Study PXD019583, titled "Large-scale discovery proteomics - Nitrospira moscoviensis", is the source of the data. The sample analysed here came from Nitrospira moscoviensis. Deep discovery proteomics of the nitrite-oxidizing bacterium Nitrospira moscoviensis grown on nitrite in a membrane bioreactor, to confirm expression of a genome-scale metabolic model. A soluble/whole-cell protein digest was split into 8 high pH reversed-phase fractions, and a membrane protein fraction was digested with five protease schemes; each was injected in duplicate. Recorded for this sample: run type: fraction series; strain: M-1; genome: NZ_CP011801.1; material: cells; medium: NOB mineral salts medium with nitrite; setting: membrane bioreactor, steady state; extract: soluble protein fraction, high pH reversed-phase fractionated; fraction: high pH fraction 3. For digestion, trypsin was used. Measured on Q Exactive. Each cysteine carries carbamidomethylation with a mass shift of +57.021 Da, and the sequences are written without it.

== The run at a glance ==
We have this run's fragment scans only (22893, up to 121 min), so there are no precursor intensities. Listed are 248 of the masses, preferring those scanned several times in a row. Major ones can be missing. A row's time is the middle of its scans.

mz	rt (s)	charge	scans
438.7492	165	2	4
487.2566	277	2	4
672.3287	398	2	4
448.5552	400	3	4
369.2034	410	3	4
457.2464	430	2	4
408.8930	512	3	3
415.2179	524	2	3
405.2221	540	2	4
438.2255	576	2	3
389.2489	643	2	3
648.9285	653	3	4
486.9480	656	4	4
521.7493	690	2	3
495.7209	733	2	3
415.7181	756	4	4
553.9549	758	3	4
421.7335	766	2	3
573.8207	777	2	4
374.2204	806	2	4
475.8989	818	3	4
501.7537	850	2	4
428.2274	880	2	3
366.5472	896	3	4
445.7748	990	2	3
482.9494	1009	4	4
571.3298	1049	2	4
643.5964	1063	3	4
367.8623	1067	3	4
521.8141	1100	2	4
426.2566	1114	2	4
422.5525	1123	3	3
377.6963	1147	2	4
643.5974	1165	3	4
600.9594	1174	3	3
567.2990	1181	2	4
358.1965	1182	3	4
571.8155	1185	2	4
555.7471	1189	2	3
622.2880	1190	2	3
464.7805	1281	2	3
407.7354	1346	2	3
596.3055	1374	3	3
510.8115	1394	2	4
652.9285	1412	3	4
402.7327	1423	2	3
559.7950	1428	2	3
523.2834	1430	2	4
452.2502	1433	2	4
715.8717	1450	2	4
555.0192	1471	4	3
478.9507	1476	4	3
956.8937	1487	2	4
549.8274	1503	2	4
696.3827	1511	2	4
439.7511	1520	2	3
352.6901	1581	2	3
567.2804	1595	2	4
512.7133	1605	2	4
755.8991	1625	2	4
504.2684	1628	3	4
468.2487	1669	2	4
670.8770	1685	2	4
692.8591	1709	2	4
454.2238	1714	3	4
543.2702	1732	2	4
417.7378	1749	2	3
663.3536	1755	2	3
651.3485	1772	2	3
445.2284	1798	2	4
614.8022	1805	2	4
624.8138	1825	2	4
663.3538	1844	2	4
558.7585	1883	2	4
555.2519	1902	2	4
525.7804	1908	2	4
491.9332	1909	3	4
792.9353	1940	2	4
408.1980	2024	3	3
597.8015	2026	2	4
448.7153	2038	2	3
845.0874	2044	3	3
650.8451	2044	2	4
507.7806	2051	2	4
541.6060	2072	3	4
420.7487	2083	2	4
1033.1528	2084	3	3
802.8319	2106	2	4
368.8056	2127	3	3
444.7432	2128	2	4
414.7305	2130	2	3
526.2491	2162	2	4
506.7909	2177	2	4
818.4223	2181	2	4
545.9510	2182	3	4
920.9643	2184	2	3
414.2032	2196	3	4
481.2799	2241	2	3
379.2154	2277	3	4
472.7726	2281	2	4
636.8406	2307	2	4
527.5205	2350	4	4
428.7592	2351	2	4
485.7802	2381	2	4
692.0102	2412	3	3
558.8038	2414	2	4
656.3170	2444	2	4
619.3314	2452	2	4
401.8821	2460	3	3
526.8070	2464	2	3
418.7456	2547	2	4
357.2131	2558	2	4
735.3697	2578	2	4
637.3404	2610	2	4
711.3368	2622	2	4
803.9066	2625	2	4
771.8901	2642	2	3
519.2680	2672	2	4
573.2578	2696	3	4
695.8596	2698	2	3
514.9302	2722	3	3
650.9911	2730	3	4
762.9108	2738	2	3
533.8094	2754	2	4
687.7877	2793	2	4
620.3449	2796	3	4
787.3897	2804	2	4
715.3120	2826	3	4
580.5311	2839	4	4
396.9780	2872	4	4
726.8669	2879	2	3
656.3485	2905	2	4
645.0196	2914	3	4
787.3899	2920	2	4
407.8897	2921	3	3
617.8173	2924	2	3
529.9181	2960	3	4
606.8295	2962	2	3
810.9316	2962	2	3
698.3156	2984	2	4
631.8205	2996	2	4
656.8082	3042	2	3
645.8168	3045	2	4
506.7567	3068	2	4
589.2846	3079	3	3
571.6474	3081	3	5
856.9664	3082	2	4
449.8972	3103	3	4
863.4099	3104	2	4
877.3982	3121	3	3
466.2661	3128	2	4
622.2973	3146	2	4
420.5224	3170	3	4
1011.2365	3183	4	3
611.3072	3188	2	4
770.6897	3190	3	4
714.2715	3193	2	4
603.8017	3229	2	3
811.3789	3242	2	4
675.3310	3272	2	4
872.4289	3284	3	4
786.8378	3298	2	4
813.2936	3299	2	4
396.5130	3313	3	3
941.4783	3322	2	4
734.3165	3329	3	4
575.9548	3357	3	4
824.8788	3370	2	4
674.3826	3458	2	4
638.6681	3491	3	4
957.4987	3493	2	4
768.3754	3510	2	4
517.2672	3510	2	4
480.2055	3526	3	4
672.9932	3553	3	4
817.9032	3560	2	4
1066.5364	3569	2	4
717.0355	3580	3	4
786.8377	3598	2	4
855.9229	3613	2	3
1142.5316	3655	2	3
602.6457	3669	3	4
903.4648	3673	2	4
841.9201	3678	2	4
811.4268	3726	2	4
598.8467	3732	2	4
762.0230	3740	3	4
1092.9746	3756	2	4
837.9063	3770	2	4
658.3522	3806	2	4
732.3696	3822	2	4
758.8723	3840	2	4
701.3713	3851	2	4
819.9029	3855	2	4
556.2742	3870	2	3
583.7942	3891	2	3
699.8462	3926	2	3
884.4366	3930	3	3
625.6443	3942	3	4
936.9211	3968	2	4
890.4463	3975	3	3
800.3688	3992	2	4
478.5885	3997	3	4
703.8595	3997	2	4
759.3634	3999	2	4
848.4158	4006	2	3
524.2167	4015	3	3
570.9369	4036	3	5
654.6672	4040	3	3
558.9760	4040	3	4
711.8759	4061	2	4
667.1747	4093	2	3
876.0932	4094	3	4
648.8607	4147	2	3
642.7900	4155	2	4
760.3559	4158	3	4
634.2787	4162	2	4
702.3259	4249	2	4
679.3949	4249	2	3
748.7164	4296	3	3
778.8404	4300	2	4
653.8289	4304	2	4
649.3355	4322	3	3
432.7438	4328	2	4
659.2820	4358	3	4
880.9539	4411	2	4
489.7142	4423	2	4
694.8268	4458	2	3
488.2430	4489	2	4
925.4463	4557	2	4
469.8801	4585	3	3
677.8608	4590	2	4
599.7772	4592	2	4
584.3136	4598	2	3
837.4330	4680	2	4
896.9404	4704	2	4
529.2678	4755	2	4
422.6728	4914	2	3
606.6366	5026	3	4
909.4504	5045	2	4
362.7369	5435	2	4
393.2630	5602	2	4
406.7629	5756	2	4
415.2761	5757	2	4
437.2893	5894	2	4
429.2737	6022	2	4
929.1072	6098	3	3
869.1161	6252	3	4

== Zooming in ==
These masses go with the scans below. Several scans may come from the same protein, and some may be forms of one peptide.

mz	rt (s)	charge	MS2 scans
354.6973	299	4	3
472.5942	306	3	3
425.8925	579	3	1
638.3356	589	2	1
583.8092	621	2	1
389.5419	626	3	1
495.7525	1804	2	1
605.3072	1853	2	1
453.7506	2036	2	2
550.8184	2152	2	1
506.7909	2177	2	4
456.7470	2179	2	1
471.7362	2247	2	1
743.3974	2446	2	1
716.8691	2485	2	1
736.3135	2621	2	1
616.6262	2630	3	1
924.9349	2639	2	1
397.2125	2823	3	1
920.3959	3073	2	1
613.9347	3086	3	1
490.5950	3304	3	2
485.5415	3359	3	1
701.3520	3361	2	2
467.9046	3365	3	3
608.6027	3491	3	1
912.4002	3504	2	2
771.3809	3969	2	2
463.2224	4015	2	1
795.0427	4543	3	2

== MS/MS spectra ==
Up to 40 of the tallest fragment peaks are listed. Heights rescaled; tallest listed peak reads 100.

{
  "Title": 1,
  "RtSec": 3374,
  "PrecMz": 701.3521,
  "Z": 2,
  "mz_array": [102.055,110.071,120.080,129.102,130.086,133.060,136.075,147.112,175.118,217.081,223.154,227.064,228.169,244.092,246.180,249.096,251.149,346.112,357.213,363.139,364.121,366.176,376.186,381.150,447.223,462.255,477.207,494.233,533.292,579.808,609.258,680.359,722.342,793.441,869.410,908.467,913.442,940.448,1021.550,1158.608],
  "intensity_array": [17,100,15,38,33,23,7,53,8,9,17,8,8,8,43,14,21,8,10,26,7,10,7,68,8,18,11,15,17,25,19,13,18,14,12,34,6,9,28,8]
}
Likeliest peptide: DQHLDLFASEVK
Probability: 0.99
Peak annotations: {"immonium H": 110.071, "b3": 381.150, "y1": 147.112, "y2": 246.180, "y1-H2O": 129.102, "y8": 908.467, "y1-NH3": 130.086, "y9": 1021.550, "b3-H2O": 363.139, "y10++": 579.808, "int HL": 251.149, "b5": 609.258, "y4": 462.255, "b6": 722.342, "int HL-CO": 223.154, "y5": 533.292, "immonium E": 102.055, "immonium F": 120.080, "b4": 494.233, "y7": 793.441, "y6": 680.359, "b7": 869.410, "b4-NH3": 477.207, "int HLD": 366.176, "y3-H2O": 357.213, "int SE": 217.081, "b8": 940.448, "b2-NH3": 227.064, "y2-H2O": 228.169, "b2": 244.092, "y10": 1158.608, "int DLFA": 447.223, "int DLF": 376.186, "b3-NH3": 364.121}

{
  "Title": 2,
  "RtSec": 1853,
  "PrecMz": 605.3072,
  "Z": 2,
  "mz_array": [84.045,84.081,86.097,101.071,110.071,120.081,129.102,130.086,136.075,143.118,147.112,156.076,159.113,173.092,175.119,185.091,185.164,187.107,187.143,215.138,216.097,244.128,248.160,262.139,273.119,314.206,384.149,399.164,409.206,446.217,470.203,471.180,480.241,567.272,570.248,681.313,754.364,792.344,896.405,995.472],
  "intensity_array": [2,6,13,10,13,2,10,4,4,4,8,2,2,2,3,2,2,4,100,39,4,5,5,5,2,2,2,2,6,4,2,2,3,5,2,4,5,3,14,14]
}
Likeliest peptide: TIVSQNSAFDK
Probability: 0.99
Peak annotations: {"a2": 187.143, "b2": 215.138, "y8": 896.405, "y9": 995.472, "immonium L/I": 86.097, "y1-H2O": 129.102, "immonium Q": 101.071, "y1": 147.112, "immonium K-NH3": 84.081, "y3": 409.206, "y5": 567.272, "y2-H2O": 244.128, "y2": 262.139, "y1-NH3": 130.086, "y6": 681.313, "int SQ": 216.097, "int VS": 187.107, "y7-NH3": 792.344, "y4": 480.241, "immonium F": 120.081, "int VS-CO": 159.113, "b3": 314.206, "immonium Q-NH3": 84.045, "int NSA": 273.119}

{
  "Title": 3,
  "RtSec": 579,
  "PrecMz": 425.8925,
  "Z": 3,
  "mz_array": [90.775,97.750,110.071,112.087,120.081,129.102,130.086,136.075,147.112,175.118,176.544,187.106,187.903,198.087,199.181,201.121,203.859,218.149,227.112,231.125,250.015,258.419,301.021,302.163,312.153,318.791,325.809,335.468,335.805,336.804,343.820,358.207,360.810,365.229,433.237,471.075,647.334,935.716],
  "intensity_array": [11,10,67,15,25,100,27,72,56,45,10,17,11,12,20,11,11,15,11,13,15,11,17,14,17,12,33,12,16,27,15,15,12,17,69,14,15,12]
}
Likeliest peptide: KHVTYDVGGTAK
Probability: 0.90
Peak annotations: {"y1-H2O": 129.102, "immonium Y": 136.075, "y5": 433.237, "immonium H": 110.071, "y1": 147.112, "y1-NH3": 130.086, "b3": 365.229, "y4-H2O": 358.207, "y2": 218.149, "y7": 647.334, "y2-NH3": 201.121}

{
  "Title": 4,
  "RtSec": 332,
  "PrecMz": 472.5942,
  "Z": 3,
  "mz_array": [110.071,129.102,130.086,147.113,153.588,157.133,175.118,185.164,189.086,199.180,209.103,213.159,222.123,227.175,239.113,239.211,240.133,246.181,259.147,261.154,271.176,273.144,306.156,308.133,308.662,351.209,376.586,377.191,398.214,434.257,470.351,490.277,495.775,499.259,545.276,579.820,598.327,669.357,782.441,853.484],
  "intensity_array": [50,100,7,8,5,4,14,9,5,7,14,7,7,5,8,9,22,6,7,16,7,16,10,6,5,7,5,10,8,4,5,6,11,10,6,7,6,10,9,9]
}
Likeliest peptide: EKPAHALAVTHNK
Probability: 0.99
Peak annotations: {"y1-H2O": 129.102, "immonium H": 110.071, "b2-H2O": 240.133, "b5-H2O++": 273.144, "y2": 261.154, "int AH": 209.103, "y9++": 495.775, "int PAH": 306.156, "int PAHA": 377.191, "y4": 499.259, "y7": 782.441, "y8": 853.484, "y1": 147.113, "y3": 398.214, "int TH": 239.113, "y1-NH3": 130.086, "y11++": 579.820, "int PAHAL": 490.277, "b5-H2O": 545.276, "y5": 598.327, "b6-H2O++": 308.662}

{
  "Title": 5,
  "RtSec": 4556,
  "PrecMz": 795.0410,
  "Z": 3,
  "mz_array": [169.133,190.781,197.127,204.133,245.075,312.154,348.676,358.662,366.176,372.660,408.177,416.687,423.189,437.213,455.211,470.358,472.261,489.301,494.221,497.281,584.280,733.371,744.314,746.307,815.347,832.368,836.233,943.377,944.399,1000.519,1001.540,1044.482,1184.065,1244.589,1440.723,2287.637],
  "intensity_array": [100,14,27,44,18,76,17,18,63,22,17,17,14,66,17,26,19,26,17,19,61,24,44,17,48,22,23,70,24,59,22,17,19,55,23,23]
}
Likeliest peptide: DLHAFCAQPVDEGPLDETALGK
Probability: 0.99
Peak annotations: {"int PV-CO": 169.133, "int PVD": 312.154, "b4": 437.213, "b3": 366.176, "b5": 584.280, "y10": 1000.519, "y12": 1244.589, "b7": 815.347, "y2": 204.133, "b6": 744.314, "int PV": 197.127, "y5": 489.301, "y7": 733.371, "y14": 1440.723, "b6++": 372.660, "y9++": 472.261, "int DE": 245.075, "b7++": 408.177, "int PLDE": 455.211}

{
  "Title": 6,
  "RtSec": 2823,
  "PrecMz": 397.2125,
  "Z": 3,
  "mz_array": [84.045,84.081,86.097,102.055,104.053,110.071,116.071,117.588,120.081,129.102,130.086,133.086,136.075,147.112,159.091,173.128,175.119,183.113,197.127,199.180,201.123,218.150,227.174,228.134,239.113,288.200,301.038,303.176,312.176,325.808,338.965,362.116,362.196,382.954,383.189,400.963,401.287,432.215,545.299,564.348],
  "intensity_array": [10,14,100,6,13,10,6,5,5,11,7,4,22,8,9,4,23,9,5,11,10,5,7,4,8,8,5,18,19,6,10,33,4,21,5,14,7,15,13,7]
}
Likeliest peptide: LIADTMIEQR
Probability: 0.99
Peak annotations: {"immonium L/I": 86.097, "y1": 175.119, "y2": 303.176, "y3": 432.215, "y4": 545.299, "immonium M": 104.053, "a2": 199.180, "immonium E-H2O": 84.045, "b2": 227.174, "immonium E": 102.055}

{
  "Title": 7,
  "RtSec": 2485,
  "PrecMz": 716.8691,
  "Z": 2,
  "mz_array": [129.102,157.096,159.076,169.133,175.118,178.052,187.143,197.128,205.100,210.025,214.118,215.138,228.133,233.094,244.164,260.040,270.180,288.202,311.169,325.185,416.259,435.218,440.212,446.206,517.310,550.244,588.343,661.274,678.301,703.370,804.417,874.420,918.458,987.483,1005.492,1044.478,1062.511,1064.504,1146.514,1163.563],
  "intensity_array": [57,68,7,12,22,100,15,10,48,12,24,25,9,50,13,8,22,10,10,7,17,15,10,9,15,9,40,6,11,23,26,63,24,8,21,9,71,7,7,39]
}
Likeliest peptide: GVLTGSNTDATGALR
Probability: 0.99
Peak annotations: {"y11": 1062.511, "b2": 157.096, "a2": 129.102, "y6": 588.343, "y12": 1163.563, "y8": 804.417, "int LT": 215.138, "y9": 918.458, "y7": 703.370, "y1": 175.118, "b3": 270.180, "y10": 1005.492, "y4": 416.259, "int LT-CO": 187.143, "y5": 517.310, "y2": 288.202, "int LT-H2O": 197.128, "y10-H2O": 987.483, "int TG": 159.076}

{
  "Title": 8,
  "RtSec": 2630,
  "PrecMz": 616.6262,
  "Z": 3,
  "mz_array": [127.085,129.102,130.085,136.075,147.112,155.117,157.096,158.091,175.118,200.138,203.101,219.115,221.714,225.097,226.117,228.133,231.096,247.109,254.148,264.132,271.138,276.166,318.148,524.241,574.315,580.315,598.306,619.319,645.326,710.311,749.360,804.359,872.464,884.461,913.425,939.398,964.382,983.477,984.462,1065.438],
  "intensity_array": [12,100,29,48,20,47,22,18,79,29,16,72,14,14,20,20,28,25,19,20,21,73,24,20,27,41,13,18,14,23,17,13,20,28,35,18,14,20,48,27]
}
Likeliest peptide: GVNIGAGTITCNYDGAHK
Probability: 0.90
Peak annotations: {"a2": 129.102, "immonium Y": 136.075, "y1-NH3": 130.085, "y9": 1065.438, "b2": 157.096, "b3": 271.138, "y1": 147.112, "y5++": 264.132, "y8": 964.382, "y7": 804.359}

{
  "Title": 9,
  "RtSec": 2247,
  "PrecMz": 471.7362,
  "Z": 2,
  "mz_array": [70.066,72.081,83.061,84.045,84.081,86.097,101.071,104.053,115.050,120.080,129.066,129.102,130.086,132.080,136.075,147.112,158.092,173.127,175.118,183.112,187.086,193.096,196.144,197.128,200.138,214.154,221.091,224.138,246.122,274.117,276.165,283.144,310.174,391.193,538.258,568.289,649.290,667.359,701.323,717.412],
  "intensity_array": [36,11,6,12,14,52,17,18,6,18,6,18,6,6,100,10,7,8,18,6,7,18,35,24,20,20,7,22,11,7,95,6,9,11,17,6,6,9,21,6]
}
Likeliest peptide: QLYFDTR
Probability: 0.99
Peak annotations: {"immonium Y": 136.075, "y2": 276.165, "immonium L/I": 86.097, "b2-H2O": 224.138, "y5": 701.323, "a2": 214.154, "immonium F": 120.080, "y1": 175.118, "a1": 101.071, "y4": 538.258, "immonium Q-NH3": 84.045, "y3": 391.193, "y1-NH3": 158.092, "b5-H2O": 649.290}

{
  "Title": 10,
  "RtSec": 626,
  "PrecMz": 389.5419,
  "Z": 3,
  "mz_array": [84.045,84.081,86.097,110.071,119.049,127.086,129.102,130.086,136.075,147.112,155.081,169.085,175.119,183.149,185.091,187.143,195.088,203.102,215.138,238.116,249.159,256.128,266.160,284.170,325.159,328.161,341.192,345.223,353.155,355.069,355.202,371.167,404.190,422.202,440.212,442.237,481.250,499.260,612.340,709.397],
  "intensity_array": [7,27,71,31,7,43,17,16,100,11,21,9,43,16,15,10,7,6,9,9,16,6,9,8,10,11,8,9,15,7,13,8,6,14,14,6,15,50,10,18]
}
Likeliest peptide: GPTTTPIGTGHK
Probability: 0.99
Peak annotations: {"immonium L/I": 86.097, "y5": 499.260, "a2": 127.086, "immonium H": 110.071, "immonium K-NH3": 84.081, "b2": 155.081, "y7": 709.397, "y1-H2O": 129.102, "y1-NH3": 130.086, "int TT-H2O": 185.091, "y5-H2O": 481.250, "int GTGH": 353.155, "b5-H2O": 440.212, "y7++": 355.202, "y1": 147.112, "y6": 612.340, "b3-H2O": 238.116, "y2-H2O": 266.160, "y2": 284.170, "y3": 341.192, "int GH": 195.088, "int TT": 203.102, "y4": 442.237, "b3": 256.128}

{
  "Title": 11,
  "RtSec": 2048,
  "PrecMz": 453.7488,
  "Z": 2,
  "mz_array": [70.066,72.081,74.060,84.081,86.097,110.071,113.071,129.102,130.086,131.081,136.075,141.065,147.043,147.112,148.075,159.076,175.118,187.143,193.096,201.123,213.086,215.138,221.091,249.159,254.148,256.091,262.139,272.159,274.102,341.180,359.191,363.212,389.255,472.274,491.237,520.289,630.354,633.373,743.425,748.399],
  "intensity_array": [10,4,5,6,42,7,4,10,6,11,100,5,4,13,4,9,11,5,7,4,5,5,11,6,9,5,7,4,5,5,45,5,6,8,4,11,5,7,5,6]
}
Likeliest peptide: YGTLLPDK
Probability: 0.99
Peak annotations: {"immonium Y": 136.075, "y3": 359.191, "immonium L/I": 86.097, "y1": 147.112, "b2": 221.091, "int GT-CO": 131.081, "immonium P": 70.066, "y1-H2O": 129.102, "int GTL-H2O": 254.148, "int GT": 159.076, "y4": 472.274, "a2": 193.096, "y2": 262.139, "immonium K-NH3": 84.081, "y1-NH3": 130.086, "int TL-CO": 187.143, "y7": 743.425, "int TL": 215.138, "y7-H2O++": 363.212, "int PD": 213.086, "int GT-H2O": 141.065, "y3-H2O": 341.180, "immonium T": 74.060, "int GTL": 272.159}

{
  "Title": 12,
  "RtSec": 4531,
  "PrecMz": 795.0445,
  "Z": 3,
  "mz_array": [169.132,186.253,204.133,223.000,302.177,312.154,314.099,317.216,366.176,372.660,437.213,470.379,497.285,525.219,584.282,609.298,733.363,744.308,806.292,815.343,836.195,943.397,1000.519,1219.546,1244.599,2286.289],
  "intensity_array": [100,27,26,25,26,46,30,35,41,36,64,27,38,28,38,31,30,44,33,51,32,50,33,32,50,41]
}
The same precursor as scan 5 and at about the same time. Recurring here: that scan's b5, b6, b6++, b7, y2, y7, y10 and y12.
Likeliest peptide: DLHAFCAQPVDEGPLDETALGK
Probability: 0.99
Peak annotations: {"b4": 437.213, "b7": 815.343, "b8": 943.397, "y12": 1244.599, "int PVD": 312.154, "b6": 744.308, "b3": 366.176, "b5": 584.282, "b6++": 372.660, "y3": 317.216, "y10": 1000.519, "y7": 733.363, "y2": 204.133}

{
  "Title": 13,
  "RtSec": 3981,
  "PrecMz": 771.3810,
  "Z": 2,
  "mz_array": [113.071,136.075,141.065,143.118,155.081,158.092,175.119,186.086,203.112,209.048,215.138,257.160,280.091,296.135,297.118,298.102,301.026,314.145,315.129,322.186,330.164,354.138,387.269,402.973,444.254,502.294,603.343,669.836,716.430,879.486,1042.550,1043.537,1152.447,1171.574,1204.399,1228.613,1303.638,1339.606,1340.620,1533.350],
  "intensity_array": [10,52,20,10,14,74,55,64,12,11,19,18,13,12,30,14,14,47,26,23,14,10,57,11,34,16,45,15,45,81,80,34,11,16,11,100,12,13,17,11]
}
Likeliest peptide: NAQGEYYLTDIVR
Probability: 0.99
Peak annotations: {"y10": 1228.613, "y7": 879.486, "y8": 1042.550, "a2": 158.092, "b2": 186.086, "y3": 387.269, "y1": 175.119, "immonium Y": 136.075, "b3": 314.145, "y5": 603.343, "y6": 716.430, "b3-NH3": 297.118, "int QGE": 315.129, "int LT": 215.138, "y2-NH3": 257.160, "y4": 502.294, "y11-H2O++": 669.836, "int LTD": 330.164, "b3-H2O": 296.135, "b4-NH3": 354.138}

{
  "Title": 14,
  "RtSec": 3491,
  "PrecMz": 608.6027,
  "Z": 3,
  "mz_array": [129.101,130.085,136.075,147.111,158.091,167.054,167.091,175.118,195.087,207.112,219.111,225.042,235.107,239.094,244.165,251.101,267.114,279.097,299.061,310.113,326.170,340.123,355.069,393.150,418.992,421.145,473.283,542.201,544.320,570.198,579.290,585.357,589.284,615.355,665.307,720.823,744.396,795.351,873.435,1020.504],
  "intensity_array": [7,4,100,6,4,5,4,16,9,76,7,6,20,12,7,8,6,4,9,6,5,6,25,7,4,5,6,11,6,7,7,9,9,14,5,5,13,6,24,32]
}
Likeliest peptide: AYMEDGHFEEAANALR
Probability: 0.99
Peak annotations: {"immonium Y": 136.075, "a2": 207.112, "y9": 1020.504, "y8": 873.435, "b2": 235.107, "y1": 175.118, "y6": 615.355, "y7": 744.396, "int GH": 195.087, "y10++": 579.290, "int DGH": 310.113, "y4": 473.283, "y14++": 795.351, "y5": 544.320, "y12++": 665.307, "y13-H2O++": 720.823, "int GH-CO": 167.091, "y1-NH3": 158.091}

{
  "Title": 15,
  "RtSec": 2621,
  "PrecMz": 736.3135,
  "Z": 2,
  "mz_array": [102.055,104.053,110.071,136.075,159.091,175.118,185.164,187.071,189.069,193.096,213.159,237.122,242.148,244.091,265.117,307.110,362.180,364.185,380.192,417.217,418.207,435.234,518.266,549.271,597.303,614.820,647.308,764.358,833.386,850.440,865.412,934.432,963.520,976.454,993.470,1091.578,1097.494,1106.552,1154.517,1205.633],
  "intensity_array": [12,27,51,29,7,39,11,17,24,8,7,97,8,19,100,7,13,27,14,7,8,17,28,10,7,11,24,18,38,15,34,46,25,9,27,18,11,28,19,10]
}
Likeliest peptide: MGEGYTWETQNR
Probability: 0.99
Peak annotations: {"y7": 934.432, "y1": 175.118, "y6": 833.386, "immonium Y": 136.075, "y4": 518.266, "immonium M": 104.053, "b2": 189.069, "y5": 647.308, "int GEG": 244.091, "y9": 1154.517, "immonium E": 102.055, "y8": 1097.494, "y3": 417.217, "immonium W": 159.091}
Probable second peptide in the scan: TYVLQTSQNPYR, charge 2, m/z 735.37; its peaks: b2 265.117, b3 364.185, y3 435.234, y4 549.271, y7 865.412, y8 993.470, y9 1106.552

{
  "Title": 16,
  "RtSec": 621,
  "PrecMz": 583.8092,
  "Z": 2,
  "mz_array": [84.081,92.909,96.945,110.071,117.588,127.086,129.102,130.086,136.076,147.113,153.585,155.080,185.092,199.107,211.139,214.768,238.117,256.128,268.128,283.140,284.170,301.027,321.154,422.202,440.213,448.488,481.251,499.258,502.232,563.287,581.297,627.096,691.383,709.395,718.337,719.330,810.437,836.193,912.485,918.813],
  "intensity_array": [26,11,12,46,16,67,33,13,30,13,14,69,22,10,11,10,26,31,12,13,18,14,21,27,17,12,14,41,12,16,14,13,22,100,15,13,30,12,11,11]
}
The same neutral mass as scan 10, in a different charge state and at about the same time. Recurring here: scan 10's b2, b3, y1, y2, y5 and y7.
Likeliest peptide: GPTTTPIGTGHK
Probability: 0.99
Peak annotations: {"y7": 709.395, "b2": 155.080, "a2": 127.086, "immonium H": 110.071, "y5": 499.258, "y1-H2O": 129.102, "b3": 256.128, "y8": 810.437, "b3-H2O": 238.117, "immonium K-NH3": 84.081, "y7-H2O": 691.383, "y2": 284.170, "b5-H2O": 440.213, "int PIGTGH": 563.287, "y5-H2O": 481.251, "y1-NH3": 130.086, "y1": 147.113, "int PT": 199.107}

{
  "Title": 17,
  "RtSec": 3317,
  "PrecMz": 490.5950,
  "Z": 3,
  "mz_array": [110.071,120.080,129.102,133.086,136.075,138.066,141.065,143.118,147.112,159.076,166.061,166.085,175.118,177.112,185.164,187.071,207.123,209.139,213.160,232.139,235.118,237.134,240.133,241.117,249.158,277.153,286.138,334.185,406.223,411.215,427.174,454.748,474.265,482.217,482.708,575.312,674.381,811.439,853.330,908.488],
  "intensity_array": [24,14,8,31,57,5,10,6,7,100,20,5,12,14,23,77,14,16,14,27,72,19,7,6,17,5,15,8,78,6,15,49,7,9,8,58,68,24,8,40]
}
Likeliest peptide: DAVLYPHVTLEGR
Probability: 0.99
Peak annotations: {"a2": 159.076, "y7++": 406.223, "b2": 187.071, "int PH": 235.118, "y6": 674.381, "y5": 575.312, "immonium Y": 136.075, "y8++": 454.748, "y8": 908.488, "y2": 232.139, "immonium H": 110.071, "y7": 811.439, "int VL-CO": 185.164, "int HV": 237.134, "int LY-CO": 249.158, "int HV-CO": 209.139, "b3": 286.138, "int PH-CO": 207.123, "int VL": 213.160, "y1": 175.118, "int PHV": 334.185, "y4": 474.265, "int LY": 277.153}

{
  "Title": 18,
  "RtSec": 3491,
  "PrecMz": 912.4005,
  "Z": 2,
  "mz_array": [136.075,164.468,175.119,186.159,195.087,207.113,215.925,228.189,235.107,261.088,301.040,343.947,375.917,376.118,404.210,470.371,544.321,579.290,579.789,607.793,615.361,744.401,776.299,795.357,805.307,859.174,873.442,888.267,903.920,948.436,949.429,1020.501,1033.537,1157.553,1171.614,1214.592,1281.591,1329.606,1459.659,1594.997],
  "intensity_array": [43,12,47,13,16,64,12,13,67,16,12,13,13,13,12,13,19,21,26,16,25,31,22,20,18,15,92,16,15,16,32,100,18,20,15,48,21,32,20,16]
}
The same neutral mass as scan 14, at another charge and at about the same time. Recurring here: scan 14's y1, y5, y6, y7, y8, y9, y10++ and y14++.
Likeliest peptide: AYMEDGHFEEAANALR
Probability: 0.99
Peak annotations: {"y9": 1020.501, "y8": 873.442, "b2": 235.107, "a2": 207.113, "y11": 1214.592, "y1": 175.119, "immonium Y": 136.075, "y12": 1329.606, "y7": 744.401, "y10++ iso1": 579.789, "y6": 615.361, "y10++": 579.290, "y10": 1157.553, "y14++": 795.357, "y5": 544.321, "y11++": 607.793, "int ME": 261.088, "int GH": 195.087, "int MED": 376.118}

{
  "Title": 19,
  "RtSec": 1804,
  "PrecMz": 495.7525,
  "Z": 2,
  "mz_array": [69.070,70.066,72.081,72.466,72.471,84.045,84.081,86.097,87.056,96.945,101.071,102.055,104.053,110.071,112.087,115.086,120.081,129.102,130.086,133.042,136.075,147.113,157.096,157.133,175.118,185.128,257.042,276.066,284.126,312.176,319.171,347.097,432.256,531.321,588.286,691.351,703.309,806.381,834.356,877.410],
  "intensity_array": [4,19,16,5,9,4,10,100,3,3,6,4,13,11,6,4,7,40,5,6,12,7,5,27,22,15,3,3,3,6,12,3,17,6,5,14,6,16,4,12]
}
Likeliest peptide: IADCVLGSR
Probability: 0.99
Peak annotations: {"immonium L/I": 86.097, "a2": 157.133, "y1": 175.118, "y4": 432.256, "y7": 806.381, "immonium V": 72.081, "b2": 185.128, "y6": 691.351, "y3": 319.171, "y8": 877.410, "immonium R-NH3": 112.087, "y5": 531.321, "immonium C(cam)": 133.042, "int DC": 276.066}

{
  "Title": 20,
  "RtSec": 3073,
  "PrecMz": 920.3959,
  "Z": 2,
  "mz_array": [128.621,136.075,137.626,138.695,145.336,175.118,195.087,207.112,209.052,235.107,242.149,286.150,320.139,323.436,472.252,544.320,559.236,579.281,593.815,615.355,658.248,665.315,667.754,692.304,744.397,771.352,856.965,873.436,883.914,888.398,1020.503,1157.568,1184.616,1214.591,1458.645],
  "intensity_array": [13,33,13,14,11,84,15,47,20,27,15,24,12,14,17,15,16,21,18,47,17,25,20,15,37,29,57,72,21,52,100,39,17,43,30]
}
Compared with scan 18, the neutral mass is about 15.99 Da heavier. The peaks in common include that scan's y5, y6, y7, y8, y9, y10, y10++ and y11.
Likeliest peptide: AYM[Oxidation]EDGHFEEAANALR
Probability: 0.99
Peak annotations: {"y9": 1020.503, "y1": 175.118, "y8": 873.436, "precursor-CH4SO++": 888.398, "y6": 615.355, "a2": 207.112, "y11": 1214.591, "y10": 1157.568, "y7": 744.397, "immonium Y": 136.075, "y13": 1458.645, "b2": 235.107, "y12++": 665.315, "y10++": 579.281, "y5": 544.320, "int GH": 195.087}

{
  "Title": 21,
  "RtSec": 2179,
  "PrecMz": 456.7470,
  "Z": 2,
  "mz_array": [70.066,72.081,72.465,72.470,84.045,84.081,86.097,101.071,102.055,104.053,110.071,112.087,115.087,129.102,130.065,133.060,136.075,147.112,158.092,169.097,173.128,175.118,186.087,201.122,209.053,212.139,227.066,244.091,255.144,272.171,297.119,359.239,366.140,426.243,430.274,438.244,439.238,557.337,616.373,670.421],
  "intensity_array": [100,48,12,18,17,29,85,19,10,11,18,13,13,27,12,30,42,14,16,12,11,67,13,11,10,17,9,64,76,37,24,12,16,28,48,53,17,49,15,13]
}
Likeliest peptide: [Gln->pyro-Glu]-QGQSVAALR
Probability: 0.99
Peak annotations: {"immonium L/I": 86.097, "y1": 175.118, "y4": 430.274, "immonium V": 72.081, "b3": 297.119, "immonium Q": 101.071, "a1": 84.045, "b4-H2O": 366.140, "y1-NH3": 158.092, "y6": 616.373, "immonium R-NH3": 112.087, "y3": 359.239}

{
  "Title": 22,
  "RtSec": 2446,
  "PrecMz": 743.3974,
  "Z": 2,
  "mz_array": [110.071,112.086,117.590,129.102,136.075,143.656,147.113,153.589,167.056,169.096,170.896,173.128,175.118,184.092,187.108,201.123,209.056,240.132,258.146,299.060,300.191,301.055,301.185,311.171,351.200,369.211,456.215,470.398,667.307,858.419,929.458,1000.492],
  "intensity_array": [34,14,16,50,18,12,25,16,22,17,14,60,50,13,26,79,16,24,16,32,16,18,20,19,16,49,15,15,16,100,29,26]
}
Likeliest peptide: SLVSVAAPAAAGQSEK
Probability: 0.90
Peak annotations: {"y9": 858.419, "b2": 201.123, "a2": 173.128, "y1-H2O": 129.102, "b4-H2O": 369.211, "y10": 929.458, "int VS": 187.108, "y11": 1000.492, "y1": 147.113, "int AAP": 240.132, "int AAPA": 311.171, "int AP": 169.096, "y2-H2O": 258.146, "b3": 300.191}

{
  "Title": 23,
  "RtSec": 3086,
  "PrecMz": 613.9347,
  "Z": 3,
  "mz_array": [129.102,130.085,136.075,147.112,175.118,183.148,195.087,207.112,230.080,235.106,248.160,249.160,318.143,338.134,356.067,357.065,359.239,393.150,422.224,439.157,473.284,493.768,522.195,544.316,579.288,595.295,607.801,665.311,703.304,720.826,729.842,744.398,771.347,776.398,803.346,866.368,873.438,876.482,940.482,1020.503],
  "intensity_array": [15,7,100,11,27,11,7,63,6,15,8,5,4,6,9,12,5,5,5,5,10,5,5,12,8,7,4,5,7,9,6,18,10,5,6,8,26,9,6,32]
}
The same neutral mass as scan 20, at another charge and at about the same time. The peaks in common include scan 20's b2, y1, y5, y7, y8, y9, y10++ and y12++.
Likeliest peptide: AYM[Oxidation]EDGHFEEAANALR
Probability: 0.99
Peak annotations: {"immonium Y": 136.075, "a2": 207.112, "y9": 1020.503, "y1": 175.118, "y8": 873.438, "y7": 744.398, "b2": 235.106, "y5": 544.316, "y14-CH4SO++": 771.347, "y4": 473.284, "y13-H2O++": 720.826, "y10++": 579.288, "int GH": 195.087, "y13++": 729.842, "y14++": 803.346, "int EDGH": 439.157, "y12++": 665.311, "y3": 359.239, "y11++": 607.801, "b3-CH4SO": 318.143}

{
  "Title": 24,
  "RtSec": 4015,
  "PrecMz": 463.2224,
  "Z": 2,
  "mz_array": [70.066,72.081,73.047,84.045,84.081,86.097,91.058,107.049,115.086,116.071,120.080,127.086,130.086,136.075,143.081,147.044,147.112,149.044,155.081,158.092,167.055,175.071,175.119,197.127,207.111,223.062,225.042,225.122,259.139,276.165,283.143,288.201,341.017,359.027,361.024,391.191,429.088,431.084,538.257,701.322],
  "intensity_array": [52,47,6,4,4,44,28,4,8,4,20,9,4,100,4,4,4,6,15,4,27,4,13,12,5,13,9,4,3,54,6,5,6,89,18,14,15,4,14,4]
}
Compared with scan 9, the neutral mass is about 17.03 Da lighter. The peaks in common include scan 9's y1, y2, y3, y4 and y5.
Likeliest peptide: [Gln->pyro-Glu]-QLYFDTR
Probability: 0.99
Peak annotations: {"immonium Y": 136.075, "y2": 276.165, "immonium L/I": 86.097, "immonium F": 120.080, "y3": 391.191, "y4": 538.257, "y1": 175.119, "a2": 197.127, "b2-H2O": 207.111, "a1": 84.045, "y1-NH3": 158.092, "y5": 701.322, "b2": 225.122, "y2-NH3": 259.139}

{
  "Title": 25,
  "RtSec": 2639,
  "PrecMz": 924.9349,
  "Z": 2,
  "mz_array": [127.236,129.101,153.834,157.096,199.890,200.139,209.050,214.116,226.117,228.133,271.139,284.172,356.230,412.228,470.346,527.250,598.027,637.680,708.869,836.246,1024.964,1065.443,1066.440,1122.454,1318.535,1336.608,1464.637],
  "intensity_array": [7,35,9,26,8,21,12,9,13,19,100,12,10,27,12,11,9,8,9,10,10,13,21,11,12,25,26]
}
Likeliest peptide: GVNIGAGTITCNYDGAHK via the M+1 peak
Probability: 0.90
Peak annotations: {"b3": 271.139, "a2": 129.101, "y4": 412.228, "y14": 1464.637, "b2": 157.096, "y12": 1336.608, "int NI-CO": 200.139, "y9 iso1": 1066.440, "int NI": 228.133, "y9": 1065.443, "y2": 284.172, "y5": 527.250, "int VN": 214.116}

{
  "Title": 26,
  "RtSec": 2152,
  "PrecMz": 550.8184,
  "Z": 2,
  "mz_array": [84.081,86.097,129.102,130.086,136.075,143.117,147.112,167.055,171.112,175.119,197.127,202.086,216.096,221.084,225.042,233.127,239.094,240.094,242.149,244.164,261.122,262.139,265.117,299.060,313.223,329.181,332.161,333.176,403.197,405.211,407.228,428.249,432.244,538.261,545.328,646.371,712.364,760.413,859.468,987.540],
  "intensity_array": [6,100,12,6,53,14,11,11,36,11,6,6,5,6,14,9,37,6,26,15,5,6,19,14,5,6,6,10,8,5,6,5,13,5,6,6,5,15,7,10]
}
Likeliest peptide: IGAVNTIVADK
Probability: 0.99
Peak annotations: {"immonium L/I": 86.097, "b2": 171.112, "b3": 242.149, "y7": 760.413, "a2": 143.117, "y4": 432.244, "y1-H2O": 129.102, "y1": 147.112, "y10": 987.540, "y3": 333.176, "y1-NH3": 130.086, "immonium K-NH3": 84.081, "y2": 262.139, "y6": 646.371, "int NTI": 329.181, "y5": 545.328, "int NT": 216.096, "int VNTI": 428.249}

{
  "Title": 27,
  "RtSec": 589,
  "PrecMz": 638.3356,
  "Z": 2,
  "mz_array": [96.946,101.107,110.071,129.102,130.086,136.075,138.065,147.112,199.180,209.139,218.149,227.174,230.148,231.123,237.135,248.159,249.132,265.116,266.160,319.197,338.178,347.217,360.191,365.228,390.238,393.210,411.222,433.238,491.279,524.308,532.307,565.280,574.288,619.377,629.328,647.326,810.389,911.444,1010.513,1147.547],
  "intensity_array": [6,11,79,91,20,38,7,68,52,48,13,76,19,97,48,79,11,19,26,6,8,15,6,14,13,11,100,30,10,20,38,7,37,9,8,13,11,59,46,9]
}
Same neutral mass as scan 3, in a different charge state and at about the same time. Recurring here: scan 3's b3, y1, y2, y5 and y7.
Likeliest peptide: KHVTYDVGGTAK
Probability: 0.99
Peak annotations: {"y1-H2O": 129.102, "immonium H": 110.071, "y1": 147.112, "y9": 911.444, "int HV": 237.135, "int HV-CO": 209.139, "y10": 1010.513, "immonium Y": 136.075, "y6": 532.307, "y11++": 574.288, "y5": 433.238, "b2": 266.160, "y1-NH3": 130.086, "int TY": 265.116, "b3-H2O": 347.217, "b3": 365.228, "y7": 647.326, "y2": 218.149, "y8": 810.389, "a1": 101.107, "b2-NH3": 249.132, "precursor-H2O++": 629.328, "int HVT": 338.178, "b11++": 565.280, "y3": 319.197}

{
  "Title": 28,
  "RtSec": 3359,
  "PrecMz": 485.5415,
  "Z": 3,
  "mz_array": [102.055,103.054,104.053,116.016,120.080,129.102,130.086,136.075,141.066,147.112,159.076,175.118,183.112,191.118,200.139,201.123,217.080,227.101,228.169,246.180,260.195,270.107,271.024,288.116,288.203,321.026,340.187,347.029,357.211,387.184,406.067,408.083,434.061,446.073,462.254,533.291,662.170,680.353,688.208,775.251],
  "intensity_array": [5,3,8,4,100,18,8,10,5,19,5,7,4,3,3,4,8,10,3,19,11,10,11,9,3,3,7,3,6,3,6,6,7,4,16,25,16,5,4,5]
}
Relative to scan 1, this peptide measures about 52.91 Da heavier. Shared peaks include scan 1's y1, y2, y4, y5 and y6. Shifted by that mass: that scan's b3 to 434.061, b5 to 662.170, b6 to 775.251.
Likeliest peptide: DQHLDLFASEVK with an iron(III) ion in place of three protons (+52.911 Da); the site is not settled
Probability: 0.90
Peak annotations: {"immonium F": 120.080, "y5": 533.291, "y2": 246.180, "y1": 147.112, "y1-H2O": 129.102, "y4": 462.254, "b5": 662.170, "int ASE-H2O": 270.107, "int ASE": 288.116, "int SE": 217.080, "y1-NH3": 130.086, "b3": 434.061, "y3-H2O": 357.211, "a3": 406.067, "immonium E": 102.055, "y6": 680.353, "b6": 775.251, "int AS": 159.076, "int AS-H2O": 141.066, "int ASEV": 387.184, "y2-H2O": 228.169}

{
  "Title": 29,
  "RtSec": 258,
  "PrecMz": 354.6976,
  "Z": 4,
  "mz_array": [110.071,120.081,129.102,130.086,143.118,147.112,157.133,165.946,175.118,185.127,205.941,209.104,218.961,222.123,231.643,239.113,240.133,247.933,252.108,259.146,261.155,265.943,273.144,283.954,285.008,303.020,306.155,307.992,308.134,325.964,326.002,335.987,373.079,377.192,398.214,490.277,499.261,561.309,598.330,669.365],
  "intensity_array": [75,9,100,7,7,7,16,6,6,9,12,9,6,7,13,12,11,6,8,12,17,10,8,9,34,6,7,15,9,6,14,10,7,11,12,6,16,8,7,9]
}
Same neutral mass as scan 4, in a different charge state. Shared peaks include that scan's y1, y2, y3, y4 and y5.
Likeliest peptide: EKPAHALAVTHNK
Probability: 0.99
Peak annotations: {"y1-H2O": 129.102, "immonium H": 110.071, "y2": 261.155, "y4": 499.261, "y3": 398.214, "b2-H2O": 240.133, "int PAHA": 377.192, "y6": 669.365, "b5-H2O++": 273.144, "int PAHALA": 561.309, "y1": 147.112, "y5": 598.330, "int PAH": 306.155, "y1-NH3": 130.086, "int PAHAL": 490.277}

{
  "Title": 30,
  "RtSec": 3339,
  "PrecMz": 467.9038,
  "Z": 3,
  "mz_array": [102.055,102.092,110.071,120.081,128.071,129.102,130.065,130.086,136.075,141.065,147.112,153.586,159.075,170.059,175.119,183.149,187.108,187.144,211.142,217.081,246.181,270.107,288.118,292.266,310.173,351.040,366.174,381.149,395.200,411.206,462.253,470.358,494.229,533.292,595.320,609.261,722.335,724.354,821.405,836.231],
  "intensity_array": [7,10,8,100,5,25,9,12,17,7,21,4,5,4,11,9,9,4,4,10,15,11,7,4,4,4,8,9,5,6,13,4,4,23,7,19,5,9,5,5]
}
Same neutral mass as scan 1, in a different charge state. Recurring here: that scan's b3, b4, b5, b6, y1, y2, y4 and y5.
Likeliest peptide: DQHLDLFASEVK
Probability: 0.99
Peak annotations: {"immonium F": 120.081, "y1-H2O": 129.102, "y5": 533.292, "y1": 147.112, "b5": 609.261, "y2": 246.181, "y4": 462.253, "y1-NH3": 130.086, "int ASE-H2O": 270.107, "int SE": 217.081, "b3": 381.149, "immonium H": 110.071, "int HLD": 366.174, "int AS-H2O": 141.065, "int ASE": 288.118, "immonium E": 102.055, "b6": 722.335, "int AS": 159.075, "b4": 494.229}

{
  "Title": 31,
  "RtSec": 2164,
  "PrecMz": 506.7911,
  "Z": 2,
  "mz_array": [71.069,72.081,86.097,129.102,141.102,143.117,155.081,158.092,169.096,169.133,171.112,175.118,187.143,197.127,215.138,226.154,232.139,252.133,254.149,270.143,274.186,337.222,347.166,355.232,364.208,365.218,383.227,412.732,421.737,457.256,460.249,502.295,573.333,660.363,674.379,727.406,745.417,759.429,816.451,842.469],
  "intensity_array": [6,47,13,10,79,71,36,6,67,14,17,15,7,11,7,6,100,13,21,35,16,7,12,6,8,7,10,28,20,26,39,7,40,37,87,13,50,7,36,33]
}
Likeliest peptide: VPGVSAVEVR
Probability: 0.99
Peak annotations: {"immonium V": 72.081, "y5": 573.333, "y6": 660.363, "y8": 816.451, "y9++": 457.256, "b3": 254.149, "y2": 274.186, "y1": 175.118, "a2": 169.133, "b2": 197.127, "y7": 759.429, "y4": 502.295, "a3": 226.154, "y1-NH3": 158.092}
Probable second peptide in the scan: AVPATIIDGR, charge 2, m/z 506.79; its peaks: b2 171.112, y2 232.139, y3 347.166, y4 460.249, y6 674.379, y7 745.417, y8 842.469

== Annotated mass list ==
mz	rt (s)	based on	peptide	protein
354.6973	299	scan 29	EKPAHALAVTHNK	Lipoprotein (A0A0K2GHS3)
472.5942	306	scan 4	EKPAHALAVTHNK	Lipoprotein (A0A0K2GHS3)
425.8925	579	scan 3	KHVTYDVGGTAK	IDH
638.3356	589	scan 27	KHVTYDVGGTAK	IDH
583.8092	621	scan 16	GPTTTPIGTGHK	IDH
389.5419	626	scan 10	GPTTTPIGTGHK	IDH
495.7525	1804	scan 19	IADCVLGSR	glmU
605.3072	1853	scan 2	TIVSQNSAFDK	ccA1
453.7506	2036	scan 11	YGTLLPDK	IDH
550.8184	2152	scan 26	IGAVNTIVADK	aroE
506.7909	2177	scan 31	VPGVSAVEVR	merP
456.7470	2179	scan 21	[Gln->pyro-Glu]-QGQSVAALR	glmU
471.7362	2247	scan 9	QLYFDTR	ccA1
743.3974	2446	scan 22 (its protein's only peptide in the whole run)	SLVSVAAPAAAGQSEK	Helix-hairpin-helix DNA-binding motif class 1 domain-containing protein (A0A0K2GB97) (rests on one peptide)
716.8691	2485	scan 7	GVLTGSNTDATGALR	aroE
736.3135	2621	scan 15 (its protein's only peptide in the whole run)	MGEGYTWETQNR	cobO (rests on one peptide)
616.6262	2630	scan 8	GVNIGAGTITCNYDGAHK	glmU
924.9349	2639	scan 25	GVNIGAGTITCNYDGAHK via the M+1 peak	glmU
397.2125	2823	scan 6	LIADTMIEQR	Lipoprotein (A0A0K2G7W4)
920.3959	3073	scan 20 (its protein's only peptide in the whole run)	AYM[Oxidation]EDGHFEEAANALR	Uncharacterized protein (A0A0K2GHA6) (rests on one peptide)
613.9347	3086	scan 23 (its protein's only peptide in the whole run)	AYM[Oxidation]EDGHFEEAANALR	Uncharacterized protein (A0A0K2GHA6) (rests on one peptide)
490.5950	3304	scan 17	DAVLYPHVTLEGR	glmU
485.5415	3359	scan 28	DQHLDLFASEVK with an iron(III) ion in place of three protons (+52.911 Da) (unlocalised)	Lipoprotein (A0A0K2GHS3)
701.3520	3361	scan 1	DQHLDLFASEVK	Lipoprotein (A0A0K2GHS3)
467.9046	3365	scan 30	DQHLDLFASEVK	Lipoprotein (A0A0K2GHS3)
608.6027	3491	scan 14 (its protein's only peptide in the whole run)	AYMEDGHFEEAANALR	Uncharacterized protein (A0A0K2GHA6) (rests on one peptide)
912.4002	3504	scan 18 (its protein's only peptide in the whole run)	AYMEDGHFEEAANALR	Uncharacterized protein (A0A0K2GHA6) (rests on one peptide)
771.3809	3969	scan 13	NAQGEYYLTDIVR	glmU
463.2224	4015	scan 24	[Gln->pyro-Glu]-QLYFDTR	ccA1
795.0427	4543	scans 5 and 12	DLHAFCAQPVDEGPLDETALGK	aroE

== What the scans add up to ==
- Scans 1, 4, 28, 29 and 30: 2 peptides of Lipoprotein (NITMOv2_4118, A0A0K2GHS3). These scans cover residues 91-103 and 123-134 of its 144 residues.
- Scans 2, 9 and 24: 2 peptides of Methylamine utilization protein MauG (ccA1, A0A0K2G8U7). These scans cover residues 50-56 and 173-183 of its 331 residues.
- Scans 3, 10, 11, 16 and 27: 3 peptides of Isocitrate dehydrogenase [NAD] catalytic subunit 5, mitochondrial (IDH, A0A0K2GFJ5). These scans cover residues 48-55, 69-80 and 310-321 of its 337 residues.
- Scans 5, 7, 12 and 26: 3 peptides of Shikimate dehydrogenase (NADP(+)) (aroE, A0A0K2G7A2). These scans cover residues 90-115 and 170-191 of its 287 residues.
- Scans 8, 13, 17, 19, 21 and 25: 5 peptides of Bifunctional protein GlmU (glmU, A0A0K2GFU2). These scans cover residues 218-230, 235-243, 298-310, 325-333 and 402-419 of its 521 residues.